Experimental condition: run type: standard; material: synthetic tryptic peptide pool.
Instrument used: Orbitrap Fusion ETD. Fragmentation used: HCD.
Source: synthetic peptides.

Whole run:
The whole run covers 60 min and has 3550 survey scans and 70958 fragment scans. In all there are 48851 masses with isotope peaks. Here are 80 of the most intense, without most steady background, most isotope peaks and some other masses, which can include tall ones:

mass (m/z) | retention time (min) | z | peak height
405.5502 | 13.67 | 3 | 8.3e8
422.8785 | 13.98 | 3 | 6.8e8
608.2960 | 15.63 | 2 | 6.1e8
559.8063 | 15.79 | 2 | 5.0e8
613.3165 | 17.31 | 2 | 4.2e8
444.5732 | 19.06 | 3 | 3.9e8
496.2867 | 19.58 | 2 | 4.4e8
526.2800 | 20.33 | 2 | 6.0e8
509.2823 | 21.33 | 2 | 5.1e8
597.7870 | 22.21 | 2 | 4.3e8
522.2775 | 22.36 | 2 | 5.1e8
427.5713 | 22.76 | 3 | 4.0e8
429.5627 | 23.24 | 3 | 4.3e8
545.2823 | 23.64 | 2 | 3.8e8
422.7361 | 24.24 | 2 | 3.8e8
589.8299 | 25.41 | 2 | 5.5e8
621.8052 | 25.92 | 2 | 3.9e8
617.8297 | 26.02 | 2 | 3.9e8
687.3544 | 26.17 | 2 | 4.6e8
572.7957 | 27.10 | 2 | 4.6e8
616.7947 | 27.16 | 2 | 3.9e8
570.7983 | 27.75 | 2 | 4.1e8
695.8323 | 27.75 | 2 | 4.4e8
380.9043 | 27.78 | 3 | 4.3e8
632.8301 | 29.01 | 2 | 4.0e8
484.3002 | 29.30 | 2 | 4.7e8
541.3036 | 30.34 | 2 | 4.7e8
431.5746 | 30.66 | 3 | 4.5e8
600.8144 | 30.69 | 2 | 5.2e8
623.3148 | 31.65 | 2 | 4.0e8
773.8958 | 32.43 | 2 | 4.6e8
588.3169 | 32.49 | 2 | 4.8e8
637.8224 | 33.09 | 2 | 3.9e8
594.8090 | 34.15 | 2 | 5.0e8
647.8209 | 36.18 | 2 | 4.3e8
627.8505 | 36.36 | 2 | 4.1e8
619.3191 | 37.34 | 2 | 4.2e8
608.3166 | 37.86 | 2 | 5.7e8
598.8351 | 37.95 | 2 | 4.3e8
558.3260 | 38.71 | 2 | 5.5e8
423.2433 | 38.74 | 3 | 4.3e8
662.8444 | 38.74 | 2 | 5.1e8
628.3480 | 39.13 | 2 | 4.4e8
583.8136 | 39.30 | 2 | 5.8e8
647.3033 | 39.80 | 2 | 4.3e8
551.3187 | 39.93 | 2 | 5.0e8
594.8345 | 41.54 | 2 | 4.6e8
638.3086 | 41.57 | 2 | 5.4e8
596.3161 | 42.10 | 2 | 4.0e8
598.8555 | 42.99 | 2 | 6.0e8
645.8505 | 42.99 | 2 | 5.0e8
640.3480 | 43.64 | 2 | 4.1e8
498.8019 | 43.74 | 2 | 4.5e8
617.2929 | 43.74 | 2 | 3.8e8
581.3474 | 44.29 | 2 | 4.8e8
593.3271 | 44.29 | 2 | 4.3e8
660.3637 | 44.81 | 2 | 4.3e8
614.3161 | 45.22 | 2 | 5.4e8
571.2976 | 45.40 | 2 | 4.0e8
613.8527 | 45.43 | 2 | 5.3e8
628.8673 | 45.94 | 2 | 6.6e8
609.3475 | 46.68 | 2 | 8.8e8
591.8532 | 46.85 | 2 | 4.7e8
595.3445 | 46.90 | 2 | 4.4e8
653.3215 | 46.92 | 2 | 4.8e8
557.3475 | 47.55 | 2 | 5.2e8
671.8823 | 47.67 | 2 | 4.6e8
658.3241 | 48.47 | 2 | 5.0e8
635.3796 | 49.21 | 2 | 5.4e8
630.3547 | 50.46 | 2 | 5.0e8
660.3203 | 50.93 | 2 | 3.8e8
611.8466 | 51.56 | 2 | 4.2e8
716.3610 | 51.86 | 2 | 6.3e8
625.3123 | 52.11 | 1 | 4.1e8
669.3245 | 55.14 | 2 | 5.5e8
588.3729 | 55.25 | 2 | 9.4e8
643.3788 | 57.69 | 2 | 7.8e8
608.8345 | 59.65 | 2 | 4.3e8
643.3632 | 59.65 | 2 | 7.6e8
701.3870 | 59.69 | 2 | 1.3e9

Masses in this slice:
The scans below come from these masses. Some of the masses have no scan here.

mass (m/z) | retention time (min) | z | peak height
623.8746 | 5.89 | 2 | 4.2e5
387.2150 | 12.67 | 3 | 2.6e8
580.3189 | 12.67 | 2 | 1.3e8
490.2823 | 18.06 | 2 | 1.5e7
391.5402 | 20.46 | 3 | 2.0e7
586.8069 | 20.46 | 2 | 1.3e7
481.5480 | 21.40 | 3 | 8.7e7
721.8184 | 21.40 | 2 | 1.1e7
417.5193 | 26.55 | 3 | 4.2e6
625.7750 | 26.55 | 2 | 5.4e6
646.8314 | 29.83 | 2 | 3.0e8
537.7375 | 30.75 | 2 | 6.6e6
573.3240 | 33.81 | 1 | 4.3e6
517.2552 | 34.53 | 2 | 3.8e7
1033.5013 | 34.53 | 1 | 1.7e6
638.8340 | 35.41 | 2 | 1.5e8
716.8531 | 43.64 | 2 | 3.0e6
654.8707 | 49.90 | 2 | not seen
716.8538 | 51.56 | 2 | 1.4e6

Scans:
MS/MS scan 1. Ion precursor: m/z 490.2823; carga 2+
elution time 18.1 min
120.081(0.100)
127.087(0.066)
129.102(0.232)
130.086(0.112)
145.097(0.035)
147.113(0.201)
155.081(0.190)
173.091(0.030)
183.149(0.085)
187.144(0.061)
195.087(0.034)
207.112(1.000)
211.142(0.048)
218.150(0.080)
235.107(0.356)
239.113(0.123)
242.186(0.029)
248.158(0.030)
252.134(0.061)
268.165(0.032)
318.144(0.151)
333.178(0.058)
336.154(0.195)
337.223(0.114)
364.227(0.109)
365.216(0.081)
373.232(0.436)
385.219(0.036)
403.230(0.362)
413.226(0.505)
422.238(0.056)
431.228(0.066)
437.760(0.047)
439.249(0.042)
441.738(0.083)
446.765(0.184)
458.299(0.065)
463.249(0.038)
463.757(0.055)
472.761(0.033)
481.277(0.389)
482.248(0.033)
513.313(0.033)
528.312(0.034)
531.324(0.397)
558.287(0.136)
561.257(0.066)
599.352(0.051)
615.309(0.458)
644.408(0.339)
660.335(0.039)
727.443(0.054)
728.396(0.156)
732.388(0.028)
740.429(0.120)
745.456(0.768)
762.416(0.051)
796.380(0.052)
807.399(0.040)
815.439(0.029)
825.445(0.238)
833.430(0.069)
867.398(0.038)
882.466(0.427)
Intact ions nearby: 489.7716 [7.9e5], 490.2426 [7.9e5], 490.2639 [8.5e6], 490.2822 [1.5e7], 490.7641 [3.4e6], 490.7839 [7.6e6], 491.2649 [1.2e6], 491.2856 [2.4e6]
Top candidate: PGLPGPKGEK
ID confidence: 0.90
Explained peaks: 127.087 = a2, 129.102 = y1-H2O, 130.086 = y1-NH3, 147.113 = y1, 155.081 = b2, 268.165 = b3, 333.178 = y3, 337.223 = a4, 365.216 = b4, 422.238 = b5, 481.277 = p-H2O++, 815.439 = b9-H2O

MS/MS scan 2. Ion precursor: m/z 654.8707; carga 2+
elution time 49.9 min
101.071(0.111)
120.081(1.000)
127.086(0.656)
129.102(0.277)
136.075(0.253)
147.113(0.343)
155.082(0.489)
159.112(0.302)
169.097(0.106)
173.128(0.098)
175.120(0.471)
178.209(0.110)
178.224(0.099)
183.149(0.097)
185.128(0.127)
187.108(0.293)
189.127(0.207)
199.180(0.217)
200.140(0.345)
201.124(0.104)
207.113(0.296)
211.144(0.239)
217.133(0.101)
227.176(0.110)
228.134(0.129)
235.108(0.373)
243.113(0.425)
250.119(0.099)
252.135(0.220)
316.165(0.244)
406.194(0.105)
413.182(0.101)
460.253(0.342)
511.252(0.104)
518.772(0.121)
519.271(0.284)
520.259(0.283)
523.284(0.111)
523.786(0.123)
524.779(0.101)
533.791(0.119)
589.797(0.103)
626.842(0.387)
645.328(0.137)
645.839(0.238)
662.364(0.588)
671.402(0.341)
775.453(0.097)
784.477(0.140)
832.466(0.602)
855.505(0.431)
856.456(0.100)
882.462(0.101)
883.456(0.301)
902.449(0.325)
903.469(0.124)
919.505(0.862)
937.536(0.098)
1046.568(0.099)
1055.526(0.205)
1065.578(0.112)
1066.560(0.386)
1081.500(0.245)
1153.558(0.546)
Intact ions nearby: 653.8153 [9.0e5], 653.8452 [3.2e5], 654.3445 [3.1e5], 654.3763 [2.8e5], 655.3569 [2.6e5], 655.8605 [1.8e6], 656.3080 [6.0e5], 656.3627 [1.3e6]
Top candidate: unknown

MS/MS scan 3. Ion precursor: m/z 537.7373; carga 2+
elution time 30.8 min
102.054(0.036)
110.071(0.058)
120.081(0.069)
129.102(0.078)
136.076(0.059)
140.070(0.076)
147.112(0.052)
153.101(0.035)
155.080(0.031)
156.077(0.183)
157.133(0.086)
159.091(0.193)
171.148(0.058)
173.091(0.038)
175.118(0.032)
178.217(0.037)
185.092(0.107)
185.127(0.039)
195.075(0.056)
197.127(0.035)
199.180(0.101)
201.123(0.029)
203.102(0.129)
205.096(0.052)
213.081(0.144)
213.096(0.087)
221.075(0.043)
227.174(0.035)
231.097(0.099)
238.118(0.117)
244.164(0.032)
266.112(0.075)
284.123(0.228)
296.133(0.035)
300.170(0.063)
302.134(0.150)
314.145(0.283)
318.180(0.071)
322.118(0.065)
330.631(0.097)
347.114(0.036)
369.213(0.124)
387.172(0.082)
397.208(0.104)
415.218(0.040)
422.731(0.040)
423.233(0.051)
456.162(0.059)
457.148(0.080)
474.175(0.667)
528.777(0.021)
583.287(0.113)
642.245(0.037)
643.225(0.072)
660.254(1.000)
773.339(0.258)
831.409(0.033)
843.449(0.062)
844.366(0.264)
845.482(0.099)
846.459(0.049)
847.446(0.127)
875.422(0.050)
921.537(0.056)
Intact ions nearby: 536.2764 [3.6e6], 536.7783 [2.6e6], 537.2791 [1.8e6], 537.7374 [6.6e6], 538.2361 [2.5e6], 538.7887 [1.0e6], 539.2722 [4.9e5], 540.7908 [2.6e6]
Top candidate: ETALWC(cam)TGH
ID confidence: 0.99
Explained peaks: 102.054 = a1, 110.071 = imm. H, 155.080 = internal TA-H2O, 156.077 = y1, 157.133 = internal AL-CO, 159.091 = imm. W, 173.091 = internal TA, 185.127 = internal AL, 203.102 = a2, 213.096 = y2, 231.097 = b2, 284.123 = b3-H2O, 296.133 = y3-H2O, 300.170 = internal LW, 302.134 = b3, 314.145 = y3, 330.631 = y5++, 347.114 = internal WC(cam), 387.172 = y6++, 397.208 = b4-H2O, 415.218 = b4, 456.162 = y4-H2O, 474.175 = y4, 583.287 = b5-H2O, 642.245 = y5-H2O, 660.254 = y5, 773.339 = y6, 844.366 = y7

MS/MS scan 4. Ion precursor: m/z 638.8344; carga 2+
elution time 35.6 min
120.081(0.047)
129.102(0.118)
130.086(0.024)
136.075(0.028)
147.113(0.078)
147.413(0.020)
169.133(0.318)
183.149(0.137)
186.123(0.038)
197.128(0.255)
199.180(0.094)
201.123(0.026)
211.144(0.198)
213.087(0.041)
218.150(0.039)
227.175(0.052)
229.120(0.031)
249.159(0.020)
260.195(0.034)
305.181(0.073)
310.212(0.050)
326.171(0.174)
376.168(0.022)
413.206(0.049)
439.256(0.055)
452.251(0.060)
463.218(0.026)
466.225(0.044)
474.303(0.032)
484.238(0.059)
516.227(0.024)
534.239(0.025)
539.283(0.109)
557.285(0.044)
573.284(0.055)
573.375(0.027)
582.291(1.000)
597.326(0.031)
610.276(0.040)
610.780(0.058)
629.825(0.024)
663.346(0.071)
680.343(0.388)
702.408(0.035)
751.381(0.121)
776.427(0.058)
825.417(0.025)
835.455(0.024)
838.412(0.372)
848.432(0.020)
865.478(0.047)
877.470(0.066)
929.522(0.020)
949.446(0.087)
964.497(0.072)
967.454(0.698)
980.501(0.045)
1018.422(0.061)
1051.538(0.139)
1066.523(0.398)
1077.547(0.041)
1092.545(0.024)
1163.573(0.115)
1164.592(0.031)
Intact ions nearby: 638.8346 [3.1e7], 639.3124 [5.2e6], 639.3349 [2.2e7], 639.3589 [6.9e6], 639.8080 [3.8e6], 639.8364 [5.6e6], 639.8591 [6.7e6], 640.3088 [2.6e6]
Top candidate: IPVESAPMFSAK
ID confidence: 0.99
Explained peaks: 120.081 = imm. F, 129.102 = y1-H2O, 130.086 = y1-NH3, 147.113 = y1, 169.133 = internal PV-CO, 183.149 = a2, 197.128 = internal PV, 201.123 = y2-NH3, 211.144 = b2, 218.150 = y2, 229.120 = internal VE, 305.181 = y3, 310.212 = b3, 326.171 = internal PVE, 376.168 = internal PMF, 413.206 = internal PVES, 439.256 = b4, 452.251 = y4, 484.238 = internal PVESA, 534.239 = internal PMFSA, 573.284 = y11-H2O++, 582.291 = y11++, 597.326 = b6, 629.825 = p-H2O++, 680.343 = y6, 751.381 = y7, 825.417 = b8, 838.412 = y8, 949.446 = y9-H2O, 967.454 = y9, 1066.523 = y10, 1163.573 = y11, 1164.592 = y11 iso1
Probable co-eluting peptide: EAPDYEVLSVR, 2+, precursor 639.32. Ions: 474.303 = y4, 573.375 = y5, 702.408 = y6, 865.478 = y7, 980.501 = y8, 1077.547 = y9

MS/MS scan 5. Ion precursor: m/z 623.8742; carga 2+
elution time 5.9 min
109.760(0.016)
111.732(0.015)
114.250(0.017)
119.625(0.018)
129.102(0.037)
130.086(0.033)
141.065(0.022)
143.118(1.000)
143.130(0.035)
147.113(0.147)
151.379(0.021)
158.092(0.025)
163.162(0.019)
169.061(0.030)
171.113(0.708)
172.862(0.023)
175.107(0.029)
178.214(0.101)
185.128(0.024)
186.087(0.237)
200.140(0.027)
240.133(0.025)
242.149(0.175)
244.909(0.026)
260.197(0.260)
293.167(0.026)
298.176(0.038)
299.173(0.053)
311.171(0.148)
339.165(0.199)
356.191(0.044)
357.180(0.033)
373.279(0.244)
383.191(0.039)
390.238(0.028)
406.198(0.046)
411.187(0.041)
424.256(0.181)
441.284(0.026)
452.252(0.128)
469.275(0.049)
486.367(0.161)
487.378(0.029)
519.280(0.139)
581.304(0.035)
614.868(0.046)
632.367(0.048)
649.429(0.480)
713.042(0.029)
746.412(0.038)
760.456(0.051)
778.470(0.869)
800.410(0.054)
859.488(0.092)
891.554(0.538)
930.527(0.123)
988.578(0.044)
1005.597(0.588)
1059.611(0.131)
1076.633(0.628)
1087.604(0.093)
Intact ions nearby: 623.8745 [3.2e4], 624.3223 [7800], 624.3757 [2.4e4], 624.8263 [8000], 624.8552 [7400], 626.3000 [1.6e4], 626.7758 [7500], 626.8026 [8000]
Top candidate: GLANLEYLLLK
ID confidence: 0.99
Explained peaks: 129.102 = y1-H2O, 130.086 = y1-NH3, 143.118 = a2, 147.113 = y1, 158.092 = internal AN-CO, 171.113 = b2, 185.128 = internal LA, 186.087 = internal AN, 242.149 = b3, 260.197 = y2, 299.173 = internal LAN, 339.165 = b4-NH3, 356.191 = b4, 357.180 = internal NLE, 373.279 = y3, 390.238 = internal YLL, 406.198 = internal LEY, 441.284 = a5, 452.252 = b5-NH3, 469.275 = b5, 486.367 = y4, 487.378 = y4 iso1, 519.280 = internal LEYL, 614.868 = p-H2O++, 649.429 = y5, 760.456 = y6-H2O, 778.470 = y6, 891.554 = y7, 988.578 = y8-NH3, 1005.597 = y8, 1059.611 = y9-NH3, 1076.633 = y9

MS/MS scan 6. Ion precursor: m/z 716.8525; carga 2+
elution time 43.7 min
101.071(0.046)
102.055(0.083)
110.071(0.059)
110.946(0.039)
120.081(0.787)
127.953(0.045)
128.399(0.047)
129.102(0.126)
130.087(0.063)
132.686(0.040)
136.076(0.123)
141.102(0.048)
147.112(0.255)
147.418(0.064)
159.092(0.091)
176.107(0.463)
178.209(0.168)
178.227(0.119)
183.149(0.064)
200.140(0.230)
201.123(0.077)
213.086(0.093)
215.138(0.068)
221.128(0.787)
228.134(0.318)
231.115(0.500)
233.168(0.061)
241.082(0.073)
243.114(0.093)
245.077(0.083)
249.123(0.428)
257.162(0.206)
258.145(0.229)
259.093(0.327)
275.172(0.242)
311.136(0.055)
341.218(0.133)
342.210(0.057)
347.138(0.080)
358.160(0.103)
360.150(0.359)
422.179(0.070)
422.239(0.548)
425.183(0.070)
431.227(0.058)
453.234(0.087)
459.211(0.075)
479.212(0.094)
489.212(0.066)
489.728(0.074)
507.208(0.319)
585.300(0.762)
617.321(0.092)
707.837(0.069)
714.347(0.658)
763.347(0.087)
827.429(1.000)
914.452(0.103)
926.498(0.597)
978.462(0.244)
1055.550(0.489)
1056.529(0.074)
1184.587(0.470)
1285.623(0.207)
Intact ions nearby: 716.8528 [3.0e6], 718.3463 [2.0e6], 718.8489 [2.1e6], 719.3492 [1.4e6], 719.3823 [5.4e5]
Top candidate: FTEEVIEYFQK
ID confidence: 0.99
Explained peaks: 101.071 = imm. Q, 102.055 = imm. E, 120.081 = imm. F, 129.102 = y1-H2O, 130.087 = y1-NH3, 136.076 = imm. Y, 147.112 = y1, 221.128 = a2, 231.115 = b2-H2O, 241.082 = internal EE-H2O, 249.123 = b2, 257.162 = y2-H2O, 258.145 = y2-NH3, 259.093 = internal EE, 275.172 = y2, 311.136 = internal YF, 358.160 = internal EEV, 360.150 = b3-H2O, 422.239 = y3, 459.211 = internal TEEV, 479.212 = a4, 507.208 = b4, 585.300 = y4, 714.347 = y5, 827.429 = y6, 926.498 = y7, 1055.550 = y8, 1184.587 = y9, 1285.623 = y10

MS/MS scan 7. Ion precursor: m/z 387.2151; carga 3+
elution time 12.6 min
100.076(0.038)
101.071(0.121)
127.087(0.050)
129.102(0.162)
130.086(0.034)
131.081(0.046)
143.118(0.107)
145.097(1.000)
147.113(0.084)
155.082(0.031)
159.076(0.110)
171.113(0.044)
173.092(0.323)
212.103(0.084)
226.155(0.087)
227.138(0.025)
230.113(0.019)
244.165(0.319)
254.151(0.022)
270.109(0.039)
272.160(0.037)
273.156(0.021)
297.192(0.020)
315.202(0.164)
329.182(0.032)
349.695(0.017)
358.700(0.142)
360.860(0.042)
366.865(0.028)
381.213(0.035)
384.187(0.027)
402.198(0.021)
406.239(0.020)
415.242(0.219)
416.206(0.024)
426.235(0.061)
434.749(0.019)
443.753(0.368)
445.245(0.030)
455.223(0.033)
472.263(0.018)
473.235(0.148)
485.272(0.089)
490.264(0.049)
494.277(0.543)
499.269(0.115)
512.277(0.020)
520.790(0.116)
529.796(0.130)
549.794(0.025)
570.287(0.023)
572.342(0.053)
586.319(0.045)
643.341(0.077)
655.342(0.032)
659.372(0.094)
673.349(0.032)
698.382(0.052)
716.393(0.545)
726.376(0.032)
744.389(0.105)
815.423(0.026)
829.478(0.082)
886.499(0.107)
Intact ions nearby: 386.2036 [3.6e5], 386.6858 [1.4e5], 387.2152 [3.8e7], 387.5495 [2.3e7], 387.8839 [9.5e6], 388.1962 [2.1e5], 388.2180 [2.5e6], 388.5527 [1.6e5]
Top candidate: TATGLGSKEAPK
ID confidence: 0.99
Explained peaks: 129.102 = y1-H2O, 130.086 = y1-NH3, 131.081 = internal TG-CO, 143.118 = internal GL-CO, 145.097 = a2, 147.113 = y1, 155.082 = b2-H2O, 159.076 = internal TG, 171.113 = internal GL, 173.092 = b2, 212.103 = internal ATG-H2O, 226.155 = y2-H2O, 227.138 = y2-NH3, 230.113 = internal ATG, 244.165 = y2, 254.151 = internal TGL-H2O, 272.160 = internal TGL, 273.156 = internal GSK, 297.192 = y3-H2O, 315.202 = y3, 329.182 = internal KEA, 349.695 = b8-H2O++, 358.700 = b8++, 381.213 = p-H2O+++, 402.198 = internal GSKE, 406.239 = y8-H2O++, 415.242 = y8++, 426.235 = b5-H2O, 434.749 = y9-H2O++, 443.753 = y9++, 485.272 = y10-H2O++, 494.277 = y10++, 520.790 = y11-H2O++, 529.796 = y11++, 570.287 = b7-H2O, 572.342 = y5, 659.372 = y6, 698.382 = b8-H2O, 716.393 = b8, 829.478 = y8, 886.499 = y9

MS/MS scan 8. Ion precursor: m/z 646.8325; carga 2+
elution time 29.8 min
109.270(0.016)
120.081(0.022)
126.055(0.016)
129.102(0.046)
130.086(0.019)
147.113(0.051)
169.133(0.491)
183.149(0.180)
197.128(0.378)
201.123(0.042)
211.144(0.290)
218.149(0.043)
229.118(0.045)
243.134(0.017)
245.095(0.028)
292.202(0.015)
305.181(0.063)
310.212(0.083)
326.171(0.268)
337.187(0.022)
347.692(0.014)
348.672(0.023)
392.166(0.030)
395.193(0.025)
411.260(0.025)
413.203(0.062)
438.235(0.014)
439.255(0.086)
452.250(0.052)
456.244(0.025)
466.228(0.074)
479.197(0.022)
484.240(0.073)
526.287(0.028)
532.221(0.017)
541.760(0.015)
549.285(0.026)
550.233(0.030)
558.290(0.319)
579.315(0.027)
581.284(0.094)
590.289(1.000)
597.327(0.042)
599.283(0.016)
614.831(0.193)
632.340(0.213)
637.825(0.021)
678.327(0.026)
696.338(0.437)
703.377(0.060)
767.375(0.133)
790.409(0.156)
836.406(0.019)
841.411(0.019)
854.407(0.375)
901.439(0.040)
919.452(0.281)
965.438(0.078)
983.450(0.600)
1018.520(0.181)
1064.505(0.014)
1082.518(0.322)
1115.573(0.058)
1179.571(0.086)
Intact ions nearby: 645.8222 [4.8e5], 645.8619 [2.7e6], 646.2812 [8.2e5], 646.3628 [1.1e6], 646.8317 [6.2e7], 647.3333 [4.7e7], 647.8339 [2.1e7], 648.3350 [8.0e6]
Compared with scan 4, the neutral mass is about 16.00 Da heavier. Shared peaks include scan 4's b2, b3, b4, b6, y1, y2, y3 and y4. Shifted by that mass: scan 4's b8 to 841.411, y6 to 696.338, y7 to 767.375, y8 to 854.407, y9 to 983.450.
Top candidate: IPVESAPM(ox)FSAK
ID confidence: 0.99
Explained peaks: 120.081 = imm. F, 129.102 = y1-H2O, 130.086 = y1-NH3, 147.113 = y1, 169.133 = internal PV-CO, 183.149 = a2, 197.128 = internal PV, 201.123 = y2-NH3, 211.144 = b2, 218.149 = y2, 229.118 = internal VE, 245.095 = internal PM(ox), 292.202 = b3-H2O, 305.181 = y3, 310.212 = b3, 326.171 = internal PVE, 348.672 = y6++, 392.166 = internal PM(ox)F, 411.260 = a4, 413.203 = internal PVES, 439.255 = b4, 452.250 = y4, 479.197 = internal PM(ox)FS, 484.240 = internal PVESA, 526.287 = b5, 541.760 = y10++, 550.233 = internal PM(ox)FSA, 558.290 = y11-CH4SO++, 579.315 = b6-H2O, 581.284 = internal PVESAP, 590.289 = y11++, 597.327 = b6, 599.283 = y5, 614.831 = p-CH4SO++, 632.340 = y6-CH4SO, 637.825 = p-H2O++, 678.327 = y6-H2O, 696.338 = y6, 703.377 = y7-CH4SO, 767.375 = y7, 790.409 = y8-CH4SO, 841.411 = b8, 854.407 = y8, 919.452 = y9-CH4SO, 965.438 = y9-H2O, 983.450 = y9, 1018.520 = y10-CH4SO, 1064.505 = y10-H2O, 1082.518 = y10, 1115.573 = y11-CH4SO, 1179.571 = y11

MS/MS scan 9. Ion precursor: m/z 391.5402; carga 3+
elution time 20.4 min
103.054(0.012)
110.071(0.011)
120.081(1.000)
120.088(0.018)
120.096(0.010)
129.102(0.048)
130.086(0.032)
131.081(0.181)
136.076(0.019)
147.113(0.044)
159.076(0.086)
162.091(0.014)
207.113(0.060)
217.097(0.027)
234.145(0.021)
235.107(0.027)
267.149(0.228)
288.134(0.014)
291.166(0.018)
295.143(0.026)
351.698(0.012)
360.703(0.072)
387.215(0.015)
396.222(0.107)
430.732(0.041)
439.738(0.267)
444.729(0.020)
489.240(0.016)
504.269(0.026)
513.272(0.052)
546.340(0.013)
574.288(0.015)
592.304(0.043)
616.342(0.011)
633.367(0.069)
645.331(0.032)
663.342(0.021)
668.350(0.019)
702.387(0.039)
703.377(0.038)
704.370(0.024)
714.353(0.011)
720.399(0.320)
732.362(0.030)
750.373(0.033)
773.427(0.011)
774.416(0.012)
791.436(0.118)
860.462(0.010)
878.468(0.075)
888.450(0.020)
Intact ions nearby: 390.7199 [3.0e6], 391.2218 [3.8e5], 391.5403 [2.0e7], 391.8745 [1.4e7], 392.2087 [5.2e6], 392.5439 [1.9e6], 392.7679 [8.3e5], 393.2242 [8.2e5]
Top candidate: FFSASSRVGSK
ID confidence: 0.99
Explained peaks: 120.081 = imm. F, 129.102 = y1-H2O, 130.086 = y1-NH3, 131.081 = internal SA-CO, 147.113 = y1, 159.076 = internal SA, 207.113 = internal FS-CO, 217.097 = internal FS-H2O, 234.145 = y2, 235.107 = internal FS, 267.149 = a2, 291.166 = y3, 295.143 = b2, 351.698 = y7-H2O++, 360.703 = y7++, 387.215 = y8-H2O++, 396.222 = y8++, 430.732 = y9-H2O++, 439.738 = y9++, 504.269 = y10-H2O++, 513.272 = y10++, 546.340 = y5, 616.342 = y6-NH3, 633.367 = y6, 702.387 = y7-H2O, 703.377 = y7-NH3, 704.370 = y7-NH3 iso1, 720.399 = y7, 773.427 = y8-H2O, 774.416 = y8-NH3, 791.436 = y8, 860.462 = y9-H2O, 878.468 = y9

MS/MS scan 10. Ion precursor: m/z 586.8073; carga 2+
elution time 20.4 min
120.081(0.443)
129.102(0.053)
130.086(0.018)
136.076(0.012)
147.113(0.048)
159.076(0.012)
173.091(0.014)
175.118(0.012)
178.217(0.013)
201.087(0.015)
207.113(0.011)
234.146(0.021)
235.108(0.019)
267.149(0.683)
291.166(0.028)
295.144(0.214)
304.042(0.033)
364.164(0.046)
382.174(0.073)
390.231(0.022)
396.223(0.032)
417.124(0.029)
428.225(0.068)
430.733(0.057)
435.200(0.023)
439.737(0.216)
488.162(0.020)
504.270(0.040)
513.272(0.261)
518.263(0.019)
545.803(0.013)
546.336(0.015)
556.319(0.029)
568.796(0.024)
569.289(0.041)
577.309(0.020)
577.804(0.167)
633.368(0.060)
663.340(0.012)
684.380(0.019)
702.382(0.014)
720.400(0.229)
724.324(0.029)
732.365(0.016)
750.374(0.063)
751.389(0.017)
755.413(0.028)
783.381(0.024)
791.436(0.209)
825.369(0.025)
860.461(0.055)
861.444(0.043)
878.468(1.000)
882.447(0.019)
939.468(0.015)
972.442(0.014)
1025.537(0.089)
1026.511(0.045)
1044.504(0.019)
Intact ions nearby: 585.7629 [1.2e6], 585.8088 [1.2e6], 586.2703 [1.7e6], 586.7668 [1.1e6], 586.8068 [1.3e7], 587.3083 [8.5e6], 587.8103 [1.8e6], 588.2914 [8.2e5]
Same neutral mass as scan 9, in a different charge state and at about the same time. Recurring here: that scan's y5, y6, y7, y8, y8++, y9, y9++ and y10++.
Top candidate: FFSASSRVGSK
ID confidence: 0.99
Explained peaks: 120.081 = imm. F, 129.102 = y1-H2O, 130.086 = y1-NH3, 147.113 = y1, 159.076 = internal SA, 207.113 = internal FS-CO, 234.146 = y2, 235.108 = internal FS, 267.149 = a2, 291.166 = y3, 295.144 = b2, 364.164 = b3-H2O, 382.174 = b3, 390.231 = y4, 396.223 = y8++, 430.733 = y9-H2O++, 435.200 = b4-H2O, 439.737 = y9++, 504.270 = y10-H2O++, 513.272 = y10++, 546.336 = y5, 577.804 = p-H2O++, 633.368 = y6, 720.400 = y7, 783.381 = b7, 791.436 = y8, 860.461 = y9-H2O, 861.444 = y9-NH3, 878.468 = y9, 882.447 = b8, 939.468 = b9, 1025.537 = y10

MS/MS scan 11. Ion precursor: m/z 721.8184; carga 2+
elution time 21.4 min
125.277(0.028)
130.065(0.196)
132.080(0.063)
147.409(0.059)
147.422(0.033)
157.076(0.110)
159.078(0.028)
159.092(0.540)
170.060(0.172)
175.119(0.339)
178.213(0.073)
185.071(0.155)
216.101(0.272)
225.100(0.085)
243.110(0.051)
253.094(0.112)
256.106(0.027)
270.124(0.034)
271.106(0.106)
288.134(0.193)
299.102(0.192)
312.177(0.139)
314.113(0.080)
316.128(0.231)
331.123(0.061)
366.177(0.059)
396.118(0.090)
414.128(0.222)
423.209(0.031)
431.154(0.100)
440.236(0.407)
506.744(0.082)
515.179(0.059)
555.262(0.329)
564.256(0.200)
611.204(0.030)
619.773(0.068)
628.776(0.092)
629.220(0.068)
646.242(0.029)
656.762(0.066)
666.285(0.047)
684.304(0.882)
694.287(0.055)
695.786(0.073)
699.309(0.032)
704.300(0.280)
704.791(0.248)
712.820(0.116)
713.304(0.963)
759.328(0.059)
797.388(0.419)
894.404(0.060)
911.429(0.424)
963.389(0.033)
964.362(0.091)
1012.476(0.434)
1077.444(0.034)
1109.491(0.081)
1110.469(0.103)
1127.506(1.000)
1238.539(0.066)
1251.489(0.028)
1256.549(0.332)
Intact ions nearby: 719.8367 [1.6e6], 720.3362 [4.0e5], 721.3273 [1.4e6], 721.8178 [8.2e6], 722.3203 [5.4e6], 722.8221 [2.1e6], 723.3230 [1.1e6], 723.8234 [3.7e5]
Top candidate: WEDTNIEDQHR
ID confidence: 0.99
Explained peaks: 159.092 = imm. W, 175.119 = y1, 216.101 = internal TN, 288.134 = a2, 312.177 = y2, 316.128 = b2, 331.123 = internal DTN, 423.209 = y3-NH3, 431.154 = b3, 440.236 = y3, 506.744 = y8++, 555.262 = y4, 564.256 = y9++, 619.773 = y10-H2O++, 628.776 = y10++, 629.220 = b5-NH3, 646.242 = b5, 684.304 = y5, 713.304 = p-NH3++, 759.328 = b6, 797.388 = y6, 894.404 = y7-NH3, 911.429 = y7, 1012.476 = y8, 1109.491 = y9-H2O, 1110.469 = y9-NH3, 1127.506 = y9, 1238.539 = y10-H2O, 1251.489 = b10-NH3, 1256.549 = y10

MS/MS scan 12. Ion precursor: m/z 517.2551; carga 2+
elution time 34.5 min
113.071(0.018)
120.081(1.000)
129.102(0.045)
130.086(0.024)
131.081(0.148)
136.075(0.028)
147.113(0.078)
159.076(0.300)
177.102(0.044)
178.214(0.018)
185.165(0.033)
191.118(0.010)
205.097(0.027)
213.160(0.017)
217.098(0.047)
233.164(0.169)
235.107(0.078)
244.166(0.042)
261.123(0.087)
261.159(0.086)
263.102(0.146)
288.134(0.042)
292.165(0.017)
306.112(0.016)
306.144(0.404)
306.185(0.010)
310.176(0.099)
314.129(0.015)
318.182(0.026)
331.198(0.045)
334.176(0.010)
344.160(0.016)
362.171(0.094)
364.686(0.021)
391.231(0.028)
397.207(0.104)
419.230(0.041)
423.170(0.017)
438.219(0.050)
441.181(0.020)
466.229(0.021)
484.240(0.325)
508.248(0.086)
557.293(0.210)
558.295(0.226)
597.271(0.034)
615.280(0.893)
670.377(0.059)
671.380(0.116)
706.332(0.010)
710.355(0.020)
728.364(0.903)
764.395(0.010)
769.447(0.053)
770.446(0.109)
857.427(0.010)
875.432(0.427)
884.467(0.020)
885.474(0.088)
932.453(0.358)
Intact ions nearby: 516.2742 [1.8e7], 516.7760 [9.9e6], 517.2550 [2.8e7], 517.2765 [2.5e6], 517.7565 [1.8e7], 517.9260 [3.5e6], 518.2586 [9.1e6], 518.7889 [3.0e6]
Top candidate: TGFLMSSYK
ID confidence: 0.99
Explained peaks: 120.081 = imm. F, 129.102 = y1-H2O, 130.086 = y1-NH3, 131.081 = a2, 136.075 = imm. Y, 147.113 = y1, 159.076 = b2, 177.102 = internal GF-CO, 205.097 = internal GF, 233.164 = internal FL-CO, 261.159 = internal FL, 288.134 = b3-H2O, 292.165 = y2-H2O, 306.112 = internal MSS, 306.144 = b3, 310.176 = y2, 318.182 = internal GFL, 364.686 = y6++, 391.231 = a4, 397.207 = y3, 419.230 = b4, 438.219 = y7++, 466.229 = y4-H2O, 484.240 = y4, 508.248 = p-H2O++, 597.271 = y5-H2O, 615.280 = y5, 710.355 = y6-H2O, 728.364 = y6, 857.427 = y7-H2O, 875.432 = y7, 932.453 = y8

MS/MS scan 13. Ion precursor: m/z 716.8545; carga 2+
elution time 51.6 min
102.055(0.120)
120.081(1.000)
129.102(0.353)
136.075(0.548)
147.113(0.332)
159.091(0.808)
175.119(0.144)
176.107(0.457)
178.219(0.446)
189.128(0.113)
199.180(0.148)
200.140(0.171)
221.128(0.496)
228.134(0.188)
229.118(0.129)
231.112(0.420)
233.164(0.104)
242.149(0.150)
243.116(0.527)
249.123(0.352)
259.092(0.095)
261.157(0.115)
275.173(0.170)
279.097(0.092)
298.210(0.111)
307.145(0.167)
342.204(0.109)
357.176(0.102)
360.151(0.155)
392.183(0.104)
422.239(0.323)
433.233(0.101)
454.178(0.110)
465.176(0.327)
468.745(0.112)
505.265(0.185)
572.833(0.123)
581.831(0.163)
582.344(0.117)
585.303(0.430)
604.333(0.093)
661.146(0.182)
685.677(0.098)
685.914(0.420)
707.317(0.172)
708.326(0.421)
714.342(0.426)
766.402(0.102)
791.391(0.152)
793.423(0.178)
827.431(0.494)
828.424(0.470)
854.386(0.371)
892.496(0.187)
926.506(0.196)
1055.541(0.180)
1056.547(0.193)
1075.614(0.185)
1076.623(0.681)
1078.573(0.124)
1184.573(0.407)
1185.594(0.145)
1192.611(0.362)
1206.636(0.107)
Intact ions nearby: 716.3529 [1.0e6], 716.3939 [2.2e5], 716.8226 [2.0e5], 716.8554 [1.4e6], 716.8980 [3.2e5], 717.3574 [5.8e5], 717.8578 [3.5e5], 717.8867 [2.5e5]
The same precursor as scan 6, but 8 min later. The peaks in common include scan 6's y2, y3, y4, y5, y6, y7, y8 and y9.
Top candidate: FTEEVIEYFQK
ID confidence: 0.99
Explained peaks: 102.055 = imm. E, 120.081 = imm. F, 129.102 = y1-H2O, 136.075 = imm. Y, 147.113 = y1, 221.128 = a2, 231.112 = b2-H2O, 249.123 = b2, 275.173 = y2, 342.204 = internal EVI, 360.151 = b3-H2O, 422.239 = y3, 505.265 = internal VIEY, 585.303 = y4, 714.342 = y5, 827.431 = y6, 828.424 = y6 iso1, 926.506 = y7, 1055.541 = y8, 1056.547 = y8 iso1, 1184.573 = y9, 1185.594 = y9 iso1
Probable co-eluting peptide: YDWLFGPVM(ox)C(cam)K, 2+, precursor 716.33. Ions: 279.097 = b2, 307.145 = y2, 454.178 = y3, 465.176 = b3, 707.317 = y6, 854.386 = y7

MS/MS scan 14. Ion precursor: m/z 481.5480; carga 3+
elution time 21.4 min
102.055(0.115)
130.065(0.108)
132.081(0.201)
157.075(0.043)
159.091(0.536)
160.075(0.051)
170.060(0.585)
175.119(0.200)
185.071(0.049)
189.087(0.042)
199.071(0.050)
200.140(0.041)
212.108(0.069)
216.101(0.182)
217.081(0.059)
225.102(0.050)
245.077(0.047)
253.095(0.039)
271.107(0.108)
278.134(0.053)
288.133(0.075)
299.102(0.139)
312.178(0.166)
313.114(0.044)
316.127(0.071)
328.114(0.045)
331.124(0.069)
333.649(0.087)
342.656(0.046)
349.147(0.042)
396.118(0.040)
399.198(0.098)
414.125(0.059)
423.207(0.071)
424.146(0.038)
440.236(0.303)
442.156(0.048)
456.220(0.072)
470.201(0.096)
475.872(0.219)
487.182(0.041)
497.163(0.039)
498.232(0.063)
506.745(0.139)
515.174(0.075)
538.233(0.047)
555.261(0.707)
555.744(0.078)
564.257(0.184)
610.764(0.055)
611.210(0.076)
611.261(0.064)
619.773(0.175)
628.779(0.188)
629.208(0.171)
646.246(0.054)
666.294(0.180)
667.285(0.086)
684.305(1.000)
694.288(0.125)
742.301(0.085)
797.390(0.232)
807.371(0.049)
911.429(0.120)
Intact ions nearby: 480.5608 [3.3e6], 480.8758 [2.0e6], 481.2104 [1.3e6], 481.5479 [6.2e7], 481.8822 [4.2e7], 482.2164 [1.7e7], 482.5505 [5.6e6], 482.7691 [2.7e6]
Same neutral mass as scan 11, in a different charge state and at about the same time. Shared peaks include scan 11's y3, y4, y5, y6, y7, y8++, y9++ and y10++.
Top candidate: WEDTNIEDQHR
ID confidence: 0.99
Explained peaks: 102.055 = imm. E, 159.091 = imm. W, 175.119 = y1, 189.087 = internal DT-CO, 199.071 = internal DT-H2O, 212.108 = y3-NH3++, 216.101 = internal TN, 217.081 = internal DT, 245.077 = internal ED, 278.134 = y4++, 288.133 = a2, 312.178 = y2, 313.114 = internal DTN-H2O, 316.127 = b2, 331.124 = internal DTN, 333.649 = y5-H2O++, 342.656 = y5++, 399.198 = y6++, 423.207 = y3-NH3, 440.236 = y3, 456.220 = y7++, 475.872 = p-NH3+++, 498.232 = y8-NH3++, 506.745 = y8++, 538.233 = y4-NH3, 555.261 = y4, 555.744 = y9-NH3++, 564.257 = y9++, 619.773 = y10-H2O++, 628.779 = y10++, 646.246 = b5, 666.294 = y5-H2O, 667.285 = y5-NH3, 684.305 = y5, 742.301 = b6-NH3, 797.390 = y6, 911.429 = y7

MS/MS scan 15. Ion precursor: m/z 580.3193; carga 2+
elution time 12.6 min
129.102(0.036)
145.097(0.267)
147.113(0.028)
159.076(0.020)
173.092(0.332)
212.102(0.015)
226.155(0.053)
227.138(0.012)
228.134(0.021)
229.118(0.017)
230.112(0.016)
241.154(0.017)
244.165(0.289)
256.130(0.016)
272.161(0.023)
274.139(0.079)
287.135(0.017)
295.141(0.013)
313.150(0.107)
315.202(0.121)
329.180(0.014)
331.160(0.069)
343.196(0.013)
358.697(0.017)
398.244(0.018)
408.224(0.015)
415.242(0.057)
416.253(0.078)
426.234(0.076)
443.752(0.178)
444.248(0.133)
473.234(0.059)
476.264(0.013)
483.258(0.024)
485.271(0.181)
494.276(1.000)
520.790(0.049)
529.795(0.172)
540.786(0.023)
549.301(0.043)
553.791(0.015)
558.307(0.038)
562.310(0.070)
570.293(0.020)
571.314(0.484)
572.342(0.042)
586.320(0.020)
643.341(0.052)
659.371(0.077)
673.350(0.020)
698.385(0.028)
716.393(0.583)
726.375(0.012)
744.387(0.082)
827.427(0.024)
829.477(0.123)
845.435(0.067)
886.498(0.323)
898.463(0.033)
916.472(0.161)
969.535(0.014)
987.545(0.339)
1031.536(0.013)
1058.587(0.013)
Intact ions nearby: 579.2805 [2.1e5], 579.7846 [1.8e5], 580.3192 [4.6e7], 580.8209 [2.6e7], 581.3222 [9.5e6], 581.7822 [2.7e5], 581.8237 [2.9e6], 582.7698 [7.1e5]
Same neutral mass as scan 7, at another charge and at about the same time. Recurring here: that scan's y5, y6, y8, y8++, y9, y9++, y10++ and y11++.
Top candidate: TATGLGSKEAPK
ID confidence: 0.99
Explained peaks: 129.102 = y1-H2O, 145.097 = a2, 147.113 = y1, 159.076 = internal TG, 173.092 = b2, 212.102 = internal ATG-H2O, 226.155 = y2-H2O, 227.138 = y2-NH3, 228.134 = internal GLG, 230.112 = internal ATG, 244.165 = y2, 256.130 = b3-H2O, 272.161 = internal TGL, 274.139 = b3, 313.150 = b4-H2O, 315.202 = y3, 329.180 = internal KEA, 331.160 = b4, 343.196 = internal ATGL, 358.697 = b8++, 415.242 = y8++, 416.253 = a5, 426.234 = b5-H2O, 443.752 = y9++, 444.248 = b5, 483.258 = b6-H2O, 485.271 = y10-H2O++, 494.276 = y10++, 520.790 = y11-H2O++, 529.795 = y11++, 570.293 = b7-H2O, 571.314 = p-H2O++, 572.342 = y5, 659.371 = y6, 698.385 = b8-H2O, 716.393 = b8, 827.427 = b9-H2O, 829.477 = y8, 845.435 = b9, 886.498 = y9, 898.463 = b10-H2O, 916.472 = b10, 969.535 = y10-H2O, 987.545 = y10, 1058.587 = y11

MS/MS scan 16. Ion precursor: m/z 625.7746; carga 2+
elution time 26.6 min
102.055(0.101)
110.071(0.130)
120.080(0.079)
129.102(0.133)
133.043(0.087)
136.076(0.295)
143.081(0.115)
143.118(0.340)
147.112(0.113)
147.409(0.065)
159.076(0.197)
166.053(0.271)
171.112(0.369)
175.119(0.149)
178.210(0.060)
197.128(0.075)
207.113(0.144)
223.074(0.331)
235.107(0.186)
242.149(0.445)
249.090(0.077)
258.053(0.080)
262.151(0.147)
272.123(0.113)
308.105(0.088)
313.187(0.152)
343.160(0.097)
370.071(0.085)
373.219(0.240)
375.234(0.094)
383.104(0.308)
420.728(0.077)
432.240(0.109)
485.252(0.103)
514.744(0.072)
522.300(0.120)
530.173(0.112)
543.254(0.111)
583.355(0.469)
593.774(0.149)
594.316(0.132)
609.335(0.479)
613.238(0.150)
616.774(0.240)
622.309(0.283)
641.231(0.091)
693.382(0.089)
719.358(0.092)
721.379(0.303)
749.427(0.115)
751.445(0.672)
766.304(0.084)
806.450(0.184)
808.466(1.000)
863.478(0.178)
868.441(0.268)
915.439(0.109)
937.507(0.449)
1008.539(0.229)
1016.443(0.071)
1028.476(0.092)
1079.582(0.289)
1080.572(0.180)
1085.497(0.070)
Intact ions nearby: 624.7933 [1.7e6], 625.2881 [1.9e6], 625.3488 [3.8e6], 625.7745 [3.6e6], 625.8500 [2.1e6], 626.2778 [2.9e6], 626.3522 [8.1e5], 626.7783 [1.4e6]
Top candidate: YALHHVFC(cam)GM(ox)
ID confidence: 0.99
Explained peaks: 102.055 = y1-CH4SO, 110.071 = imm. H, 120.080 = imm. F, 133.043 = imm. C(cam), 136.076 = imm. Y, 159.076 = y2-CH4SO, 166.053 = y1, 207.113 = a2, 223.074 = y2, 235.107 = b2, 383.104 = y3, 485.252 = b4, 514.744 = b8++, 530.173 = y4, 543.254 = b9++, 593.774 = p-CH4SO++, 594.316 = a5, 616.774 = p-H2O++, 622.309 = b5, 693.382 = a6, 721.379 = b6, 766.304 = y6, 868.441 = b7, 1016.443 = y8, 1028.476 = b8, 1085.497 = b9

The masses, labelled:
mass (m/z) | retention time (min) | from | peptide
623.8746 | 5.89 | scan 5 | GLANLEYLLLK
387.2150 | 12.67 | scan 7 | TATGLGSKEAPK
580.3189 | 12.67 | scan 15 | TATGLGSKEAPK
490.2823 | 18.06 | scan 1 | PGLPGPKGEK
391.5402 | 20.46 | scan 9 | FFSASSRVGSK
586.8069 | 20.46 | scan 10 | FFSASSRVGSK
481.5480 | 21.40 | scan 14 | WEDTNIEDQHR
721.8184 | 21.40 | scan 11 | WEDTNIEDQHR
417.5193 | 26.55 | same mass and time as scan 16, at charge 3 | YALHHVFC(cam)GM(ox)
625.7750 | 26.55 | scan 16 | YALHHVFC(cam)GM(ox)
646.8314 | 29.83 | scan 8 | IPVESAPM(ox)FSAK
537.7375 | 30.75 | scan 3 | ETALWC(cam)TGH
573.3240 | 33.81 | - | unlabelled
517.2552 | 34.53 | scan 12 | TGFLMSSYK
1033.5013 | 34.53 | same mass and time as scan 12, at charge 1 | TGFLMSSYK
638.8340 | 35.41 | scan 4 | IPVESAPMFSAK
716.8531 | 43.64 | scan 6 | FTEEVIEYFQK
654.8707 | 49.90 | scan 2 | unlabelled
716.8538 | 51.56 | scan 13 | FTEEVIEYFQK